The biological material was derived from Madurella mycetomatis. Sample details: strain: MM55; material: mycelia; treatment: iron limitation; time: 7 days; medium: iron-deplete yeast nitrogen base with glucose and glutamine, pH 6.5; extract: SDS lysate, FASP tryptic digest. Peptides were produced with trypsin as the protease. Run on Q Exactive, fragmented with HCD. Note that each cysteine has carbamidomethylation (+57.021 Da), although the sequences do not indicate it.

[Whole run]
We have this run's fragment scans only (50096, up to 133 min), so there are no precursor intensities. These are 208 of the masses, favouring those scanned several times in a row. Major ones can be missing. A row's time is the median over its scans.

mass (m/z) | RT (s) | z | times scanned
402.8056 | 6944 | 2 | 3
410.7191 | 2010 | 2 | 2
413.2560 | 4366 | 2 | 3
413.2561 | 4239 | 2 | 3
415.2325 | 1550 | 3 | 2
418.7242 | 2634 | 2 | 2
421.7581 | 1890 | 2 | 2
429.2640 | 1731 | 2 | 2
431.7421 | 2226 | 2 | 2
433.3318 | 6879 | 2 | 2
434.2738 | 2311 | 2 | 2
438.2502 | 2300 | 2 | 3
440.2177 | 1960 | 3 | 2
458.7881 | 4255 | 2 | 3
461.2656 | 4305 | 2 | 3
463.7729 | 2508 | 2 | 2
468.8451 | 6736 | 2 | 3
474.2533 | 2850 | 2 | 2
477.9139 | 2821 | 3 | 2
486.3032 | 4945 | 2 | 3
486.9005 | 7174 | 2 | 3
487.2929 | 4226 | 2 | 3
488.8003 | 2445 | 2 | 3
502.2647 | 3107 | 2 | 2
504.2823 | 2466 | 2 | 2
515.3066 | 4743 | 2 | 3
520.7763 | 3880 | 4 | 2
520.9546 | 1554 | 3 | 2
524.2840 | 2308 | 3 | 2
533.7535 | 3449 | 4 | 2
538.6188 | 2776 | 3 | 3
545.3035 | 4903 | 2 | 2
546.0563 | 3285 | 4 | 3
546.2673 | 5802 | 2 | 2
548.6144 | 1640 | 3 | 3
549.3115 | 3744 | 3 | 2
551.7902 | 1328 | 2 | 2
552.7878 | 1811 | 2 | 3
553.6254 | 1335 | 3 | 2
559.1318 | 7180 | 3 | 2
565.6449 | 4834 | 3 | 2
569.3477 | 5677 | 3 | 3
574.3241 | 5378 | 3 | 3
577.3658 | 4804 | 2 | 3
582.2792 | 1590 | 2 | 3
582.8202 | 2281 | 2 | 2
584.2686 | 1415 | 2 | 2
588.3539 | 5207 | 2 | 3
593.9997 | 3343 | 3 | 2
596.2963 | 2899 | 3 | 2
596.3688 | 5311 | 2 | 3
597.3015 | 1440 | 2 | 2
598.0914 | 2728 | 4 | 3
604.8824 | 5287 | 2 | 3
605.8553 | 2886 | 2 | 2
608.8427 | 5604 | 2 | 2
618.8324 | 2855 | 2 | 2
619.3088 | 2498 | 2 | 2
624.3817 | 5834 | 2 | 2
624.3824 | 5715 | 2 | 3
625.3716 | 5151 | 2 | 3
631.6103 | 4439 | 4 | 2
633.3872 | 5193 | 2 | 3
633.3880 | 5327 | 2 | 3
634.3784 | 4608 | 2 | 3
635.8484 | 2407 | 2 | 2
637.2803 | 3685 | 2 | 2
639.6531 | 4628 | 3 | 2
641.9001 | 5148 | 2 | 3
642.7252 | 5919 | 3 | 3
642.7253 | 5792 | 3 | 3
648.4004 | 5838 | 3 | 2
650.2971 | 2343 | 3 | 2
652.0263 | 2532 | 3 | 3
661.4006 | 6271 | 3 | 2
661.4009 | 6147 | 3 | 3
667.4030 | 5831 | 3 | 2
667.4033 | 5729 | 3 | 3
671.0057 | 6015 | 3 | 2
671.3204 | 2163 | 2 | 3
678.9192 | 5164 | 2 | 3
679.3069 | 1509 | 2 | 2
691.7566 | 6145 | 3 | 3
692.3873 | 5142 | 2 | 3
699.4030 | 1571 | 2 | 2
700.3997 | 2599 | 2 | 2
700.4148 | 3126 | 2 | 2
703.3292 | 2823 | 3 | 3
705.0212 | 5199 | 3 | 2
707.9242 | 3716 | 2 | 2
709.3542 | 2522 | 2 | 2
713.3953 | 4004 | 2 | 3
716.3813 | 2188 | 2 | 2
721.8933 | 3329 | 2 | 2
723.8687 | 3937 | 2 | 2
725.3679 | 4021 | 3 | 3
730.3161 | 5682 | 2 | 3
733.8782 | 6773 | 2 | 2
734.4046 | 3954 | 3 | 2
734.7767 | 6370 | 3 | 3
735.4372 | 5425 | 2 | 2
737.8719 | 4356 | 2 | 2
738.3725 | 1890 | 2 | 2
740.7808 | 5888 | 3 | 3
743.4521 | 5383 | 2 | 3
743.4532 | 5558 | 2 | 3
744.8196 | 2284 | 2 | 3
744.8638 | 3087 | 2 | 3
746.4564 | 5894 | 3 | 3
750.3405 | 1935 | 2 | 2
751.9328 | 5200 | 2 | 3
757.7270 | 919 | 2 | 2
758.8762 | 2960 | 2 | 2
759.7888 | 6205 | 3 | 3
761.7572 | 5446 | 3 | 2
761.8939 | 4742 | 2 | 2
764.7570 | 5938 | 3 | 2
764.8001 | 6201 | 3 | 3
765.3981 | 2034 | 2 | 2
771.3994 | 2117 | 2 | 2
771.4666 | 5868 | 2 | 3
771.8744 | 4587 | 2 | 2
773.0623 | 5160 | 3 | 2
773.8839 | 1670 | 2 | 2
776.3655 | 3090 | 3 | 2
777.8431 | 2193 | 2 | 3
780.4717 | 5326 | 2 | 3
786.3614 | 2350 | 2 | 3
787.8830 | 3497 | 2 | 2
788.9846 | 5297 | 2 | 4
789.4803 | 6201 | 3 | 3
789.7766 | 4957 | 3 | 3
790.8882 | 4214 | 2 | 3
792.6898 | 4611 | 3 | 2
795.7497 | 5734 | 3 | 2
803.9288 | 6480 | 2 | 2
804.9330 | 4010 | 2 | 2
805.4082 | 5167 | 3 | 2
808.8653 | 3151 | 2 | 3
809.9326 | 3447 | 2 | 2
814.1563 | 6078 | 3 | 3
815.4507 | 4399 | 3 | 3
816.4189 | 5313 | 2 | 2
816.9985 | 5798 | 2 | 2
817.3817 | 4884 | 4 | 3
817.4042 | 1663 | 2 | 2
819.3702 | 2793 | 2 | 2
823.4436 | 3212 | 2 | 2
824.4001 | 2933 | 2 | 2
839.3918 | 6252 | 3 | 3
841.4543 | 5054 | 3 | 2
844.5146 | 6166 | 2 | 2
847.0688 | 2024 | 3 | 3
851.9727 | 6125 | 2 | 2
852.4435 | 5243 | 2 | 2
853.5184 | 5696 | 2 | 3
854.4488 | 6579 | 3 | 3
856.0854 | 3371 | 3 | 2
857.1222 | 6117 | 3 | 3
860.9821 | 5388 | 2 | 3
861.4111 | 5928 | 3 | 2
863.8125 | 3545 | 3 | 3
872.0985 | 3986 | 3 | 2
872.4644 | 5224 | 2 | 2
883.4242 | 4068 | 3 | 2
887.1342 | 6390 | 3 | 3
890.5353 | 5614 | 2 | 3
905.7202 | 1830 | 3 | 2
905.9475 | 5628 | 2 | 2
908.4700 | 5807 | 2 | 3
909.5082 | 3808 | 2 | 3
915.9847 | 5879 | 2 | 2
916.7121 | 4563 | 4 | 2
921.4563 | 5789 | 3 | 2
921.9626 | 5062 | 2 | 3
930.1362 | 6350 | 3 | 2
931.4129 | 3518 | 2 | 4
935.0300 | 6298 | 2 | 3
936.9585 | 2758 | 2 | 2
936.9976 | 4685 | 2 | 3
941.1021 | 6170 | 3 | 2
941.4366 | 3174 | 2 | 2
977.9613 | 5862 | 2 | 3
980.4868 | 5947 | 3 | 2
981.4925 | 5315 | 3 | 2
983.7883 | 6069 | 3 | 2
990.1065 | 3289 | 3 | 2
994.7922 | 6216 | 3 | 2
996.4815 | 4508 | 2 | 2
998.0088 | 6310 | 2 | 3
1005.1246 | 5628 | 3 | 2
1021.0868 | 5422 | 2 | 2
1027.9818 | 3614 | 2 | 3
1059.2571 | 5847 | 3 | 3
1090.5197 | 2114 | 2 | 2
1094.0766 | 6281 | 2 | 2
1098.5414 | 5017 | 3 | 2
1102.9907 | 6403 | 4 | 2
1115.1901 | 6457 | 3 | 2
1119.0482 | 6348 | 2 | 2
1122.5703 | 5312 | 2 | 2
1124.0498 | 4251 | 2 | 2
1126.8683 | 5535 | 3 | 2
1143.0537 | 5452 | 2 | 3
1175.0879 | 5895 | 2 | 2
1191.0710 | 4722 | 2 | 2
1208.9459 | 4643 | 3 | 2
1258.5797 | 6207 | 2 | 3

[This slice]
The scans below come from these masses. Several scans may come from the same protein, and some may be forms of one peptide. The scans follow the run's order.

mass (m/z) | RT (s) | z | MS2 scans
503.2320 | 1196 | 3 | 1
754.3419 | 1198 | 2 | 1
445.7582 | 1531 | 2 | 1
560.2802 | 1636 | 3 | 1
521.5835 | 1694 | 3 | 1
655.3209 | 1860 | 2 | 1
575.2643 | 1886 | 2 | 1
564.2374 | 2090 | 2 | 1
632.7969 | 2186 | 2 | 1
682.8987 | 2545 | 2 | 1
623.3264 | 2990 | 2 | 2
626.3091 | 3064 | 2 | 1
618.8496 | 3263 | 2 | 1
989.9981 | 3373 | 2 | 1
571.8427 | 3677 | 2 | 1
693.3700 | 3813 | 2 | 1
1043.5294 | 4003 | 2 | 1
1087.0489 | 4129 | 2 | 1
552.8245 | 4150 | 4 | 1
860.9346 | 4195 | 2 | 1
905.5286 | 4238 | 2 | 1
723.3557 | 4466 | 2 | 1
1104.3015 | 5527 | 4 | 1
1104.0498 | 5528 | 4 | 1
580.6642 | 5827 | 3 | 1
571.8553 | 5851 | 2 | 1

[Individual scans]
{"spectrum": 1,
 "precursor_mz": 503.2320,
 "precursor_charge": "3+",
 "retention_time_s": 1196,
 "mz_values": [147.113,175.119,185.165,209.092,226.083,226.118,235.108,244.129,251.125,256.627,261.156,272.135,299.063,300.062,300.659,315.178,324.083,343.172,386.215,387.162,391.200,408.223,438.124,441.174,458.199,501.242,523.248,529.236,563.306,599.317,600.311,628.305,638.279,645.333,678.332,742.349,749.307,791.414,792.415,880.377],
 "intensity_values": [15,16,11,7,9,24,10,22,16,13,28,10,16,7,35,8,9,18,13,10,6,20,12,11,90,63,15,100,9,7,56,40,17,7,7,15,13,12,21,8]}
Ions assigned: y1 147.113 | y2-NH3 244.129 | y2 261.156 | int DR 272.135 | a3 315.178 | b3 343.172 | int DRD 387.162 | y3-NH3 391.200 | y3 408.223 | b4-NH3 441.174 | b4 458.199 | a5 501.242 | y4 523.248 | b5 529.236 | a6 600.311 | b6 628.305 | y5 638.279 | b7 742.349 | y6-NH3 749.307 | y7 880.377
Rank 1: ADRDAVNQDDFNK - very high, 99%
Protein: AAA+ ATPase domain-containing protein (MMYC01_206304, A0A175VXN5)

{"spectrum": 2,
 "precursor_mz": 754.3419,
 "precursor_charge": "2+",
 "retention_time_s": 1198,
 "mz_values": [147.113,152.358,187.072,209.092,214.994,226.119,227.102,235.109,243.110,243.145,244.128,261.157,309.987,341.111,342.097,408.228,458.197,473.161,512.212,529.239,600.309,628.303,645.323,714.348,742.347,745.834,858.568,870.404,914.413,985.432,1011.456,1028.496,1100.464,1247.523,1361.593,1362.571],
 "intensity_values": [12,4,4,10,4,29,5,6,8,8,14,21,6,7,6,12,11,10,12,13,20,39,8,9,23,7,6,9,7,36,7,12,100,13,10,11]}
Same neutral mass as scan 1, at another charge and at about the same time. Shared peaks include that scan's b4, b5, b6, b7, y1, y2 and y3.
Ions assigned: y1 147.113 | b2 187.072 | int NQ 243.110 | y2-H2O 243.145 | y2-NH3 244.128 | y2 261.157 | y3 408.228 | b4 458.197 | int NQDD 473.161 | b5-NH3 512.212 | b5 529.239 | a6 600.309 | b6 628.303 | a7 714.348 | b7 742.347 | parent-NH3++ 745.834 | b8 870.404 | b9 985.432 | b10 1100.464 | b11 1247.523 | b12 1361.593
Rank 1: ADRDAVNQDDFNK - very high, 99%
Protein: AAA+ ATPase domain-containing protein (MMYC01_206304, A0A175VXN5)

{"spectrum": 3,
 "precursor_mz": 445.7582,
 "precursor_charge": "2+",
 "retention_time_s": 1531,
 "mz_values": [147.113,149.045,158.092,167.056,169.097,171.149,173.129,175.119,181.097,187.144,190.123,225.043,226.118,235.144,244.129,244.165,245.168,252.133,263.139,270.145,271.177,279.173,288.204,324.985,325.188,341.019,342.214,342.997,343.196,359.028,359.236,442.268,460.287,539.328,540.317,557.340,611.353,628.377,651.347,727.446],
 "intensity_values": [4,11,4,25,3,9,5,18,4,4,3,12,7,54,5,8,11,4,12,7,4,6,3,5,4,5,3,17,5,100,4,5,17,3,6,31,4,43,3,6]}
Ions assigned: y1-NH3 158.092 | y1 175.119 | int PTA-H2O 252.133 | int PTA 270.145 | y2-NH3 271.177 | y5++ 279.173 | y2 288.204 | y3-NH3 342.214 | y3 359.236 | y4 460.287 | y5-H2O 539.328 | y5-NH3 540.317 | y5 557.340
Rank 1: [Acetyl]-KYPTAIR - high, 90%
Protein: Xyloglucanase (MMYC01_207612, A0A175W0J2)

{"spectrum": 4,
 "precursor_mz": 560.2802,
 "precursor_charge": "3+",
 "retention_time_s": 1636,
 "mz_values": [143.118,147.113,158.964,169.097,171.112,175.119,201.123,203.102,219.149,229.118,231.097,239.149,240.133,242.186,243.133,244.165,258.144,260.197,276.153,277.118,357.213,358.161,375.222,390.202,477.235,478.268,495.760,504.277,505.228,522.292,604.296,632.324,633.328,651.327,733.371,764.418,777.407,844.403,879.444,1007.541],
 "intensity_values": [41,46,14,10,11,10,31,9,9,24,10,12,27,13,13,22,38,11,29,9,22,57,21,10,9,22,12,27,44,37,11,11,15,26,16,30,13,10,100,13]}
Ions assigned: a2 143.118 | y1 147.113 | b2 171.112 | y2 260.197 | y3-NH3 357.213 | y5 632.324 | y6 733.371 | y7-NH3 844.403
Rank 1: GLQKEFDQTEENIK - high, 90%
Protein: AAA+ ATPase domain-containing protein (MMYC01_206304, A0A175VXN5)
Probable co-eluting peptide: LKDIEFVEK (2+, m/z 560.82): b2 242.186 | y2 276.153 | y3 375.222 | y4 522.292 | y6 764.418 | y7 879.444 | y8 1007.541

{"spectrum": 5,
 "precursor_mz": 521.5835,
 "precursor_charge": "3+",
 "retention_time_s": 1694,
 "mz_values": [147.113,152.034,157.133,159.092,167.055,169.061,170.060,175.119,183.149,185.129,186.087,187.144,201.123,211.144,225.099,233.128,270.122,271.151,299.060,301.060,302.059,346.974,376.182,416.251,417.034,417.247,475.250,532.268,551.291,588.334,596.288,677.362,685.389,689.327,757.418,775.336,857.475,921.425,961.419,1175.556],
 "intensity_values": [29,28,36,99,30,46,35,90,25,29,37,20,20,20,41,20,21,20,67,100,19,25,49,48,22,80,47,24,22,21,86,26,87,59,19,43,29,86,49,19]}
Ions assigned: imm W 159.092 | b2-NH3 169.061 | y1 175.119 | b2 186.087 | int GGR 271.151 | y3 417.247 | y4 532.268 | y10++ 596.288 | y11++ 689.327 | y7 921.425
Rank 1: GQWGGRPYEDLER - very high, 99%
Protein: Dipeptidyl-peptidase V (MMYC01_209921, A0A175VPZ5)

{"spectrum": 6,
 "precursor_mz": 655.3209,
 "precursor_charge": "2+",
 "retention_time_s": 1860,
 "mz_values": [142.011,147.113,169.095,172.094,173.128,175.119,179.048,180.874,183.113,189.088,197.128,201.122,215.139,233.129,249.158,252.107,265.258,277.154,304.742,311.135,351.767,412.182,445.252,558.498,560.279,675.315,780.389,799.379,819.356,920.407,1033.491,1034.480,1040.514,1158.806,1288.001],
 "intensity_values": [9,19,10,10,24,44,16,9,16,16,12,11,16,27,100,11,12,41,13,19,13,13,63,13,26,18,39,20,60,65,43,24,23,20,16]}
Ions assigned: y1 175.119 | int LT-H2O 197.128 | int LT 215.139 | a2 249.158 | b2 277.154 | y4 445.252 | y5 560.279 | y8 819.356 | y9 920.407 | y10 1033.491
Rank 1: YLLTGSDDGNVR - very high, 99%
Protein: DDB1- and CUL4-associated factor 13 (MMYC01_205543, A0A175W3L9)

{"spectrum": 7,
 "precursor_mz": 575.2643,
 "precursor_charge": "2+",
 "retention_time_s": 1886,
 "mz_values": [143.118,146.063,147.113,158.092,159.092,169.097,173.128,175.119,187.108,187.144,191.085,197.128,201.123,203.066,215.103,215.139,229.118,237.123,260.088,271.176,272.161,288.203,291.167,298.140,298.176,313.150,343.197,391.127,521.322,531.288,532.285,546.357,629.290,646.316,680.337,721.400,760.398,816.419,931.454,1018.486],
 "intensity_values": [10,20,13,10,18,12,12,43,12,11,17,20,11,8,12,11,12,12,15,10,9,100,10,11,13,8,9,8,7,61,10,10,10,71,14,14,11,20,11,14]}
Ions assigned: y1-NH3 158.092 | y1 175.119 | a2 191.085 | int LN[Deamidated]-CO 201.123 | int SD 203.066 | int LN[Deamidated] 229.118 | int SDG 260.088 | y2-NH3 271.176 | y2 288.203 | b4 391.127 | y5 531.288 | y6-NH3 629.290 | y6 646.316 | y8 816.419 | y9 931.454 | y10 1018.486
Rank 1: MSDGLN[Deamidated]GADLR - very high, 99%
Protein: AAA+ ATPase domain-containing protein (MMYC01_206304, A0A175VXN5)

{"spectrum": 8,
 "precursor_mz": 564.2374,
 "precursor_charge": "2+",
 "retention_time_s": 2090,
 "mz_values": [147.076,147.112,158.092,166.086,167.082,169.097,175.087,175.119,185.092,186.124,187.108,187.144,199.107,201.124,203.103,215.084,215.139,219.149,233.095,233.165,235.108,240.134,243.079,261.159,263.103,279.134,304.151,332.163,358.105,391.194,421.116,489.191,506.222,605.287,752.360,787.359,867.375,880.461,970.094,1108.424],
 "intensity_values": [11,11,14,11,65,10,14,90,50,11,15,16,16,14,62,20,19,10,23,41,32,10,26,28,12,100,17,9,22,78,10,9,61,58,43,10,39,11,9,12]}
Ions assigned: y1-NH3 158.092 | y1 175.119 | a2 233.095 | int DF-CO 235.108 | b2-H2O 243.079 | int DF 263.103 | b3-H2O 358.105 | y3 391.194 | y4-NH3 489.191 | y4 506.222 | y5 605.287 | y6 752.360 | y7 867.375
Rank 1: EMDFVDTDR - very high, 99%
Protein: Dipeptidyl-peptidase V (MMYC01_209921, A0A175VPZ5)

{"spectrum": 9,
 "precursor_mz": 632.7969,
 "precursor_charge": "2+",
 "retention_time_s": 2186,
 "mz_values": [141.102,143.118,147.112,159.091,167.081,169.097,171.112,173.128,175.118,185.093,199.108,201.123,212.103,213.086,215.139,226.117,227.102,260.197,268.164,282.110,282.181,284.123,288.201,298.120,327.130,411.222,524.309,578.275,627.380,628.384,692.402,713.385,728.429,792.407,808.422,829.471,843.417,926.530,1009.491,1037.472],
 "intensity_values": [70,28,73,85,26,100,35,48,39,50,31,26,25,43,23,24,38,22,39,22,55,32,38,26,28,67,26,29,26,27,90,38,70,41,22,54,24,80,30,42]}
Ions assigned: y1 147.112 | a2 185.093 | b2 213.086 | int PAI 282.181 | int DPA 284.123 | b3 327.130 | y3 411.222 | y4 524.309 | y6 692.402
Rank 1: DPNMDPAIYTK - high, 85%; anything else - very low, 15%
Protein: Dipeptidyl-peptidase V (MMYC01_209921, A0A175VPZ5)

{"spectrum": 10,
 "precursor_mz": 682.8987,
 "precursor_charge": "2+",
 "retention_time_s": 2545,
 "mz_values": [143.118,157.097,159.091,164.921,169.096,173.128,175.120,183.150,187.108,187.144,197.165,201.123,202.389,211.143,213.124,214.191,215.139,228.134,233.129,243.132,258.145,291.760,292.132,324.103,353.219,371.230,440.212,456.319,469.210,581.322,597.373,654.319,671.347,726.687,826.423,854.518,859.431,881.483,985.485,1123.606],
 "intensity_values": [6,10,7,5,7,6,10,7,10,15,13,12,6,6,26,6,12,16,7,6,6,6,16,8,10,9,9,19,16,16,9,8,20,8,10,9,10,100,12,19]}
Ions assigned: y1 175.120 | a2 214.191 | b3-H2O 353.219 | b3 371.230 | int PNEV 440.212 | y6-NH3 654.319 | y6 671.347 | y8 881.483 | y10 1123.606
Rank 1: KIEIPLPNEVGR - high, 90%
Protein: AAA+ ATPase domain-containing protein (MMYC01_206304, A0A175VXN5)

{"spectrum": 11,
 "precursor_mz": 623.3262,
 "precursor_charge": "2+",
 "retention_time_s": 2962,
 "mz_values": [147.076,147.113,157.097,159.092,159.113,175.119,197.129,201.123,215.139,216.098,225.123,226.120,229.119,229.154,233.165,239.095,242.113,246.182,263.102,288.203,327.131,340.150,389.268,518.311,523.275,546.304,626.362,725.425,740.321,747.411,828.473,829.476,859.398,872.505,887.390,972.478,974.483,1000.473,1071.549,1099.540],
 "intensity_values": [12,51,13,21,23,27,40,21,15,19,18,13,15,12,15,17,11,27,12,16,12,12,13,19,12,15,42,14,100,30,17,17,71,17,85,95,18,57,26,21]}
Ions assigned: y1 147.113 | a2 197.129 | b2 225.123 | y2-NH3 229.154 | y2 246.182 | b3 340.150 | int ERFI 546.304 | b6 740.321 | a7 859.398 | b7 887.390 | a8 972.478 | b8 1000.473 | a9 1071.549 | b9 1099.540
Rank 1: [Gln->pyro-Glu]-QLDDERFIVK - very high, 98%
Protein: AAA+ ATPase domain-containing protein (MMYC01_206304, A0A175VXN5)

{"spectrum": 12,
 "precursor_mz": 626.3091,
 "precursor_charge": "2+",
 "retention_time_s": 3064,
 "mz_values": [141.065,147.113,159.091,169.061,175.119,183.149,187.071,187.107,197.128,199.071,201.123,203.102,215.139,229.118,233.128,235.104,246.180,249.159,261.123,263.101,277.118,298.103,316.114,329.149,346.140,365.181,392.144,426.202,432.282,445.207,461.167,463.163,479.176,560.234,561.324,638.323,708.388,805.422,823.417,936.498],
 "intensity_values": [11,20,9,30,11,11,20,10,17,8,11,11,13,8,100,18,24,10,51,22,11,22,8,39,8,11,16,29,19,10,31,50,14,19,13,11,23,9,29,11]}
Ions assigned: y1 147.113 | b2-H2O 169.061 | b2 187.071 | y2 246.180 | b3-H2O 298.103 | b3 316.114 | int DFE 392.144 | y4 432.282 | int DFES 479.176 | y5 561.324 | y6 708.388 | y7 823.417 | y8 936.498
Rank 1: EGEIDFESVVK - very high, 99%
Protein: AAA+ ATPase domain-containing protein (MMYC01_206304, A0A175VXN5)

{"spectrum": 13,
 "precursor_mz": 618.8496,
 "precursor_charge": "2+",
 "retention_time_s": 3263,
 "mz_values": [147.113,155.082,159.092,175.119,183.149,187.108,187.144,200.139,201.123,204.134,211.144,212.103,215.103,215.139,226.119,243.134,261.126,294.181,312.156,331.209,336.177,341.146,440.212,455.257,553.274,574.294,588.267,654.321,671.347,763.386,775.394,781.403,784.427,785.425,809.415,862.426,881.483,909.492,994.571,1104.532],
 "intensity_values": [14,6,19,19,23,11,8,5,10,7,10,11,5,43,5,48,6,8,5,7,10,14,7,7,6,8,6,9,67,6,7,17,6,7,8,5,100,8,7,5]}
Against scan 10, this peptide measures about 128.10 Da lighter. The peaks in common include that scan's y1, y6 and y8. Moved by the same mass: scan 10's b3 to 243.134 (b2 here).
Ions assigned: y1 175.119 | int IP-CO 183.149 | int IP 211.144 | int PN 212.103 | a2 215.139 | b2 243.134 | y3 331.209 | y6++ 336.177 | int PNE 341.146 | int PNEV 440.212 | y5 574.294 | y6-NH3 654.321 | y6 671.347 | y7 784.427 | y8 881.483 | y9 994.571
Rank 1: IEIPLPNEVGR - very high, 99%
Protein: AAA+ ATPase domain-containing protein (MMYC01_206304, A0A175VXN5)

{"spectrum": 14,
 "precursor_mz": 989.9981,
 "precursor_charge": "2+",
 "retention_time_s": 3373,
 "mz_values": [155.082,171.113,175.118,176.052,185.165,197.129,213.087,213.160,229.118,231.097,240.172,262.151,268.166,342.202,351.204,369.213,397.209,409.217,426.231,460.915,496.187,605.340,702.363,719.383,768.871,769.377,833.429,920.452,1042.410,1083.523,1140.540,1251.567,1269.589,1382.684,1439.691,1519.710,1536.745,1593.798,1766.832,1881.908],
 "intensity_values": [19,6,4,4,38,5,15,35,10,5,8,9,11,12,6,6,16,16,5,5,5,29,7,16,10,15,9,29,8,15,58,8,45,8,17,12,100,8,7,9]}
Ions assigned: int PG 155.082 | int GL 171.113 | y1 175.118 | a2 185.165 | int PV 197.129 | int ET-H2O 213.087 | b2 213.160 | int VE 229.118 | int ET 231.097 | y2 262.151 | int PGL 268.166 | b3 342.202 | int TPGL 369.213 | int PGLE 397.209 | y3 409.217 | y5 605.340 | y6-NH3 702.363 | y6 719.383 | y14++ 768.871 | y14++ isotope 769.377 | y7 833.429 | y8 920.452 | y9 1083.523 | y10 1140.540 | y11-H2O 1251.567 | y11 1269.589 | y12 1382.684 | y13 1439.691 | y14-NH3 1519.710 | y14 1536.745 | y16 1766.832
Rank 1: IVETPGLEGYSNNPVFSR - very high, 99%
Protein: Dipeptidyl-peptidase V (MMYC01_209921, A0A175VPZ5)

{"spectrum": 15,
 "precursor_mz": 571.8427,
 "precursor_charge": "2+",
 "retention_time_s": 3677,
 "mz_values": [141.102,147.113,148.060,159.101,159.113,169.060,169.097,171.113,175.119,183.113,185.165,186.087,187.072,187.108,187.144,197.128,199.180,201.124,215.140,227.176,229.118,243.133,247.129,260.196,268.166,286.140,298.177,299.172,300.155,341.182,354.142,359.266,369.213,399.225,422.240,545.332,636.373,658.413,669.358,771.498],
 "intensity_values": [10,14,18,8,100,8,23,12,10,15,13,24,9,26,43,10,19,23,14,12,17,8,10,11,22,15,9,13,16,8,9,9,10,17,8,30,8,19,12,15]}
Ions assigned: y1 147.113 | a2 159.113 | b2-H2O 169.097 | b2 187.108 | y2 260.196 | int GEV 286.140 | int GQI 299.172 | int IGE 300.155 | y3 359.266 | int IGEV 399.225 | y5 545.332 | y6 658.413 | y7 771.498
Rank 1: SVGQIIGEVLK - very high, 99%
Protein: AAA+ ATPase domain-containing protein (MMYC01_206304, A0A175VXN5)

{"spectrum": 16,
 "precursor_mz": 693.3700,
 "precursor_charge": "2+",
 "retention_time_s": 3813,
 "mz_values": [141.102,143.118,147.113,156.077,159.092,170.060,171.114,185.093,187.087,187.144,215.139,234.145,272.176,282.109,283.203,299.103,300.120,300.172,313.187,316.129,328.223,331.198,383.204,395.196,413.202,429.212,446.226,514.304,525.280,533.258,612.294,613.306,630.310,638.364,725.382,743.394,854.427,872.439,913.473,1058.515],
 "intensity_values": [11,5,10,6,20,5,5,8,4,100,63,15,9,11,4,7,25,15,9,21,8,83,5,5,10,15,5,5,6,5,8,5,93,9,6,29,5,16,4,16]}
Ions assigned: y1 147.113 | imm W 159.092 | int PS 185.093 | a2 187.144 | b2 215.139 | y2 234.145 | int IW-CO 272.176 | int PSD-H2O 282.109 | int PSD 300.120 | int IW 300.172 | y3-H2O 313.187 | int WE 316.129 | b3 328.223 | y3 331.198 | int LPSD 413.202 | int IWE 429.212 | y4 446.226 | b4 514.304 | y5 533.258 | y6-H2O 612.294 | y6 630.310 | y7-H2O 725.382 | y7 743.394 | y8-H2O 854.427 | y8 872.439 | y9 1058.515
Rank 1: TLIWELPSDPSK - very high, 99%
Protein: Dipeptidyl-peptidase V (MMYC01_209921, A0A175VPZ5)

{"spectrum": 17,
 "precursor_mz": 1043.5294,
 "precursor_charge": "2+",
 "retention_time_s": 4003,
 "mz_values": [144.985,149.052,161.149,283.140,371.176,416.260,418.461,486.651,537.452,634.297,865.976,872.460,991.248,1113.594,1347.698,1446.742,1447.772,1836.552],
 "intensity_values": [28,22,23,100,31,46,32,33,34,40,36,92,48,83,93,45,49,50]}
Ions assigned: int PGQ 283.140 | y3 416.260 | y8 872.460 | y11 1113.594 | y13 1347.698
Rank 1: LEDPGQVSFAGIGGLNDQIR - high, 90%
Protein: AAA+ ATPase domain-containing protein (MMYC01_206304, A0A175VXN5)

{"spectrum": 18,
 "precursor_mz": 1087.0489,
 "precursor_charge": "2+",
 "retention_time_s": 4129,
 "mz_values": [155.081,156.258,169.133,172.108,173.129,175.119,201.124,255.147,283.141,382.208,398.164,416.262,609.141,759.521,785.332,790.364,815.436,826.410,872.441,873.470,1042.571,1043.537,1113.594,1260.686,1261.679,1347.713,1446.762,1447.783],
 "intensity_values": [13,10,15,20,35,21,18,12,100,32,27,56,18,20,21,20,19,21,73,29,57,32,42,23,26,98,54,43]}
Relative to scan 17, the neutral mass is about 87.04 Da heavier. Recurring here: scan 17's y3, y8, y11 and y13.
Ions assigned: int PG 155.081 | a2 173.129 | y1 175.119 | b2 201.124 | int PGQ 283.141 | int PGQV 382.208 | int DPGQ 398.164 | y3 416.262 | y7 815.436 | b8 826.410 | y8 872.441 | y10 1042.571 | y20++ 1043.537 | y11 1113.594 | y12 1260.686 | y12 isotope 1261.679 | y13 1347.713 | y14 1446.762
Rank 1: SLEDPGQVSFAGIGGLNDQIR - very high, 99%
Protein: AAA+ ATPase domain-containing protein (MMYC01_206304, A0A175VXN5)

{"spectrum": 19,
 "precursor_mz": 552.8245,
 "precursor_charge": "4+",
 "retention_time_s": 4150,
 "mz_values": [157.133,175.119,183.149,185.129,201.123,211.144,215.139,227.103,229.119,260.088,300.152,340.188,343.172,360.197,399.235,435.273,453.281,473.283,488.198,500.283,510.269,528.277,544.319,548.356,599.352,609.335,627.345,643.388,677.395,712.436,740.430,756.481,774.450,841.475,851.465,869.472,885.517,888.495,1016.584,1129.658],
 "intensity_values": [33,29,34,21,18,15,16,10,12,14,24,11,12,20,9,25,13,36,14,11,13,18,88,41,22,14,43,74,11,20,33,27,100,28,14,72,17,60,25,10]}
Ions assigned: y1 175.119 | int LP-CO 183.149 | int EV-CO 201.123 | int LP 211.144 | a2 215.139 | int PE 227.103 | int EV 229.119 | int ELP 340.188 | b3 399.235 | y3 435.273 | int PLKN 453.281 | y8-NH3++ 500.283 | b4-H2O 510.269 | b4 528.277 | y4 548.356 | a5 599.352 | b5-H2O 609.335 | b5 627.345 | y5 677.395 | a6 712.436 | b6 740.430 | y6 774.450 | a7 841.475 | b7-H2O 851.465 | b7 869.472 | y7 888.495 | y8 1016.584
Rank 1: ELREVIELPLKNPELFLR - very high, 99%
Protein: AAA+ ATPase domain-containing protein (MMYC01_206304, A0A175VXN5)

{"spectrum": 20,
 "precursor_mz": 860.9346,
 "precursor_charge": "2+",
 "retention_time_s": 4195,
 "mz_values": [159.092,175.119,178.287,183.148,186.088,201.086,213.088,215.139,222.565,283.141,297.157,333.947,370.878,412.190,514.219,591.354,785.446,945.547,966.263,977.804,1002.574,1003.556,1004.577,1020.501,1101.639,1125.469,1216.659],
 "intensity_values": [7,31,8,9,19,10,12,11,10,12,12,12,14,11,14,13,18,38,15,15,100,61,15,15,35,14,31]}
Ions assigned: y1 175.119 | b3 186.088 | y5 591.354 | y9 945.547 | y10 1002.574 | y11 1101.639 | y12 1216.659
Rank 1: GGAGDFDVGPSGLVFVAR - high, 90%
Protein: Dipeptidyl-peptidase V (MMYC01_209921, A0A175VPZ5)

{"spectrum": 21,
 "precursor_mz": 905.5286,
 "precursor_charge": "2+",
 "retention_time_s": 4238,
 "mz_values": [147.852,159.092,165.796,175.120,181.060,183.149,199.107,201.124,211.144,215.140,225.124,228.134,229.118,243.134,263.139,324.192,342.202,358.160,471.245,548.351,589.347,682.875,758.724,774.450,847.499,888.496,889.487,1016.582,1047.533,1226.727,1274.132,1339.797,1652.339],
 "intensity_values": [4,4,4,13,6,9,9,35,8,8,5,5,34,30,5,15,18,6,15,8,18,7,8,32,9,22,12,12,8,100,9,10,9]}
Against scan 19, the neutral mass is about 398.23 Da lighter. The peaks in common include that scan's y1, y4, y6, y7 and y8. Moved by the same mass: that scan's b5 to 229.118 (b2 here), b6 to 342.202 (b3 here), b7 to 471.245 (b4 here).
Ions assigned: y1 175.120 | int LP-CO 183.149 | a2 201.124 | int LP 211.144 | int IE-CO 215.140 | int IE-H2O 225.124 | b2 229.118 | int IE 243.134 | b3-H2O 324.192 | b3 342.202 | b4 471.245 | y4 548.351 | y6 774.450 | y7 888.496 | y8 1016.582 | y10 1226.727 | y11 1339.797
Rank 1: EVIELPLKNPELFLR - very high, 99%
Protein: AAA+ ATPase domain-containing protein (MMYC01_206304, A0A175VXN5)

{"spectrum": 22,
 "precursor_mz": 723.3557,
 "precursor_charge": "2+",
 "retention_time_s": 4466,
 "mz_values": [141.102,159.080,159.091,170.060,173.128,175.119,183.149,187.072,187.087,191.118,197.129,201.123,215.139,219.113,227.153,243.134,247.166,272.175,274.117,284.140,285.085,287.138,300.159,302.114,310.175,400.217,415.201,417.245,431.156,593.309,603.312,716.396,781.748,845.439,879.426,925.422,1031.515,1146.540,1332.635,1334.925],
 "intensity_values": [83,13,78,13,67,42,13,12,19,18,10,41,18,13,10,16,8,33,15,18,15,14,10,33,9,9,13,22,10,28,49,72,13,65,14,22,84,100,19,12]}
Ions assigned: imm W 159.091 | y1 175.119 | int GE 187.072 | int EL-CO 215.139 | int EL 243.134 | a2 272.175 | int WD-CO 274.117 | y2-NH3 287.138 | int ELG 300.159 | int WD 302.114 | y3-NH3 400.217 | b3 415.201 | y3 417.245 | int DWE 431.156 | y5 603.312 | y6 716.396 | y7 845.439 | y8 1031.515 | y9 1146.540 | y10 1332.635
Rank 1: IWDWELGELER - very high, 99%
Protein: Nuclear distribution protein PAC1 (PAC1, A0A175WE61)

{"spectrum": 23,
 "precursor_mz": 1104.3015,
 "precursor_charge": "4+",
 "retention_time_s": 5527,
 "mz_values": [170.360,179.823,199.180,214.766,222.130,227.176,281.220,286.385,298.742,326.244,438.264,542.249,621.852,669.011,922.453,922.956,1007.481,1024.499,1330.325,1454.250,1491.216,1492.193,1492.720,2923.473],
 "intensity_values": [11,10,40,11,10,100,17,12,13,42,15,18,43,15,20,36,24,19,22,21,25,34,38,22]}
Ions assigned: a2 199.180 | b2 227.176 | b3 326.244 | int PDITD 542.249 | y10++ 621.852 | y16++ 922.453 | y16++ isotope 922.956 | y26++ 1491.216
Rank 1: LLVVPDITDLSHQPVQEFYATSDGEGGWDLRPESIVWSR as its M+2 isotope - low, 60%; anything else - low, 40%
Protein: Dipeptidyl-peptidase V (MMYC01_209921, A0A175VPZ5), if the peptide is right

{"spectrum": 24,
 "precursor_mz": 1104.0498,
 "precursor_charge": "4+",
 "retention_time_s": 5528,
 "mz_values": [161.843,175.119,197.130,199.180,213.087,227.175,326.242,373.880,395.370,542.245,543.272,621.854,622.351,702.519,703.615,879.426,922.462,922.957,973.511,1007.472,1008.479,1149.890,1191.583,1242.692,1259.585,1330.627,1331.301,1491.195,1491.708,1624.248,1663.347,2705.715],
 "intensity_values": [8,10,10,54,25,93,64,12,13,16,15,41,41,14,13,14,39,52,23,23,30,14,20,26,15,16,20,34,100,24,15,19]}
Ions assigned: y1 175.119 | int VP 197.130 | a2 199.180 | int PD 213.087 | b2 227.175 | b3 326.242 | int PDITD 542.245 | y10++ 621.854 | y10++ isotope 622.351 | y16++ 922.462 | y16++ isotope 922.957 | y8 973.511 | y10 1242.692 | y26++ 1491.195 | y26++ isotope 1491.708
Rank 1: LLVVPDITDLSHQPVQEFYATSDGEGGWDLRPESIVWSR as its M+1 isotope - low, 45%; LLVVPDITDLSHQPVQ[Deamidated]EFYATSDGEGGWDLRPESIVWSR - very low, 10%; anything else - low, 45%
Protein: Dipeptidyl-peptidase V (MMYC01_209921, A0A175VPZ5), if the peptide is right

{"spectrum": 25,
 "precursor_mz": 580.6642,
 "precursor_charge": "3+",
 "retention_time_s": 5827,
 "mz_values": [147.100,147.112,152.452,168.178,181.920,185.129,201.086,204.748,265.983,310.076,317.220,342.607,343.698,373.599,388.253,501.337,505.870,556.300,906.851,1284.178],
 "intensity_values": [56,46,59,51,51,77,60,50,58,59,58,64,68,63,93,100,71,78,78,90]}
Ions assigned: y1 147.112 | b2 185.129 | y3 317.220 | y4 388.253 | y5 501.337 | b5 556.300
Rank 1: LAEELVAAEAELLAGLK - high, 90%
Protein: Mediator of RNA polymerase II transcription subunit 4 (MED4, A0A175W3Z2)

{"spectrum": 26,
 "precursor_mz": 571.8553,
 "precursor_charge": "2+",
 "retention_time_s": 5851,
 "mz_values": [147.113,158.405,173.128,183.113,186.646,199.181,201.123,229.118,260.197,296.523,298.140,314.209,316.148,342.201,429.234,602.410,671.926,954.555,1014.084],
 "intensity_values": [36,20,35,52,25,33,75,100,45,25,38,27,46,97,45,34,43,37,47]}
Ions assigned: y1 147.113 | a2 201.123 | b2 229.118 | a3 314.209 | b3 342.201 | b4 429.234
Rank 1: DILSARLRAK - low, 55%; anything else - low, 45%
Protein: Zn(2)-C6 fungal-type domain-containing protein (MMYC01_209193, A0A175VTB1), if the peptide is right

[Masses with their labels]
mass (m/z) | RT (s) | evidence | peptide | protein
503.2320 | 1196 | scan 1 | ADRDAVNQDDFNK | AAA+ ATPase domain-containing protein (A0A175VXN5)
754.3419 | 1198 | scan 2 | ADRDAVNQDDFNK | AAA+ ATPase domain-containing protein (A0A175VXN5)
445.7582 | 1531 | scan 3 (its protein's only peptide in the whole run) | [Acetyl]-KYPTAIR | Xyloglucanase (A0A175W0J2) (rests on one peptide)
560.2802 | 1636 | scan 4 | GLQKEFDQTEENIK | AAA+ ATPase domain-containing protein (A0A175VXN5)
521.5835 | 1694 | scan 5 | GQWGGRPYEDLER | Dipeptidyl-peptidase V (A0A175VPZ5)
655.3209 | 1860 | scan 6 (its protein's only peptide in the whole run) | YLLTGSDDGNVR | DDB1- and CUL4-associated factor 13 (A0A175W3L9) (rests on one peptide)
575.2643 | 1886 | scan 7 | MSDGLN[Deamidated]GADLR | AAA+ ATPase domain-containing protein (A0A175VXN5)
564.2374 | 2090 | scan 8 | EMDFVDTDR | Dipeptidyl-peptidase V (A0A175VPZ5)
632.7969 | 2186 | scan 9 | DPNMDPAIYTK | Dipeptidyl-peptidase V (A0A175VPZ5)
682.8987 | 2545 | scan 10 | KIEIPLPNEVGR | AAA+ ATPase domain-containing protein (A0A175VXN5)
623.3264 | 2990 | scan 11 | [Gln->pyro-Glu]-QLDDERFIVK | AAA+ ATPase domain-containing protein (A0A175VXN5)
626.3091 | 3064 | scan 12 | EGEIDFESVVK | AAA+ ATPase domain-containing protein (A0A175VXN5)
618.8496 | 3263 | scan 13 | IEIPLPNEVGR | AAA+ ATPase domain-containing protein (A0A175VXN5)
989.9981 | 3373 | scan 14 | IVETPGLEGYSNNPVFSR | Dipeptidyl-peptidase V (A0A175VPZ5)
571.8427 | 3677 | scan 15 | SVGQIIGEVLK | AAA+ ATPase domain-containing protein (A0A175VXN5)
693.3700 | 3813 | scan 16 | TLIWELPSDPSK | Dipeptidyl-peptidase V (A0A175VPZ5)
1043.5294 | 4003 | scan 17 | LEDPGQVSFAGIGGLNDQIR | AAA+ ATPase domain-containing protein (A0A175VXN5)
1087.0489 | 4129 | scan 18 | SLEDPGQVSFAGIGGLNDQIR | AAA+ ATPase domain-containing protein (A0A175VXN5)
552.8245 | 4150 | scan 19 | ELREVIELPLKNPELFLR | AAA+ ATPase domain-containing protein (A0A175VXN5)
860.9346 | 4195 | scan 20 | GGAGDFDVGPSGLVFVAR | Dipeptidyl-peptidase V (A0A175VPZ5)
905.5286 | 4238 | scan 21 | EVIELPLKNPELFLR | AAA+ ATPase domain-containing protein (A0A175VXN5)
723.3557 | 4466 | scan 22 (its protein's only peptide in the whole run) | IWDWELGELER | PAC1 (rests on one peptide)
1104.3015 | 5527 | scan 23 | LLVVPDITDLSHQPVQEFYATSDGEGGWDLRPESIVWSR as its M+2 isotope (uncertain) | Dipeptidyl-peptidase V (A0A175VPZ5), if the peptide is right
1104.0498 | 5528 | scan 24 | LLVVPDITDLSHQPVQEFYATSDGEGGWDLRPESIVWSR as its M+1 isotope (only a guess) | Dipeptidyl-peptidase V (A0A175VPZ5), if the peptide is right
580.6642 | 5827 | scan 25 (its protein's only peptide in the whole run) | LAEELVAAEAELLAGLK | MED4 (rests on one peptide)
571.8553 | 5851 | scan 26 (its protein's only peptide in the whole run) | DILSARLRAK (uncertain) | Zn(2)-C6 fungal-type domain-containing protein (A0A175VTB1), if the peptide is right (rests on one peptide)

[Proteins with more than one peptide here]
- Scans 1, 2, 4, 7, 10, 11, 12, 13, 15, 17, 18, 19 and 21: 12 peptides of AAA+ ATPase domain-containing protein (MMYC01_206304, A0A175VXN5). These scans cover residues 443-456, 460-480, 531-569, 706-717, 731-752 and 765-777 of its 797 residues.
- Scans 5, 8, 9, 14, 16 and 20: 6 peptides of Dipeptidyl-peptidase V (MMYC01_209921, A0A175VPZ5). These scans cover residues 212-240, 261-278, 353-364, 530-542 and 550-558 of its 719 residues. Scans 23 and 24 may belong here too.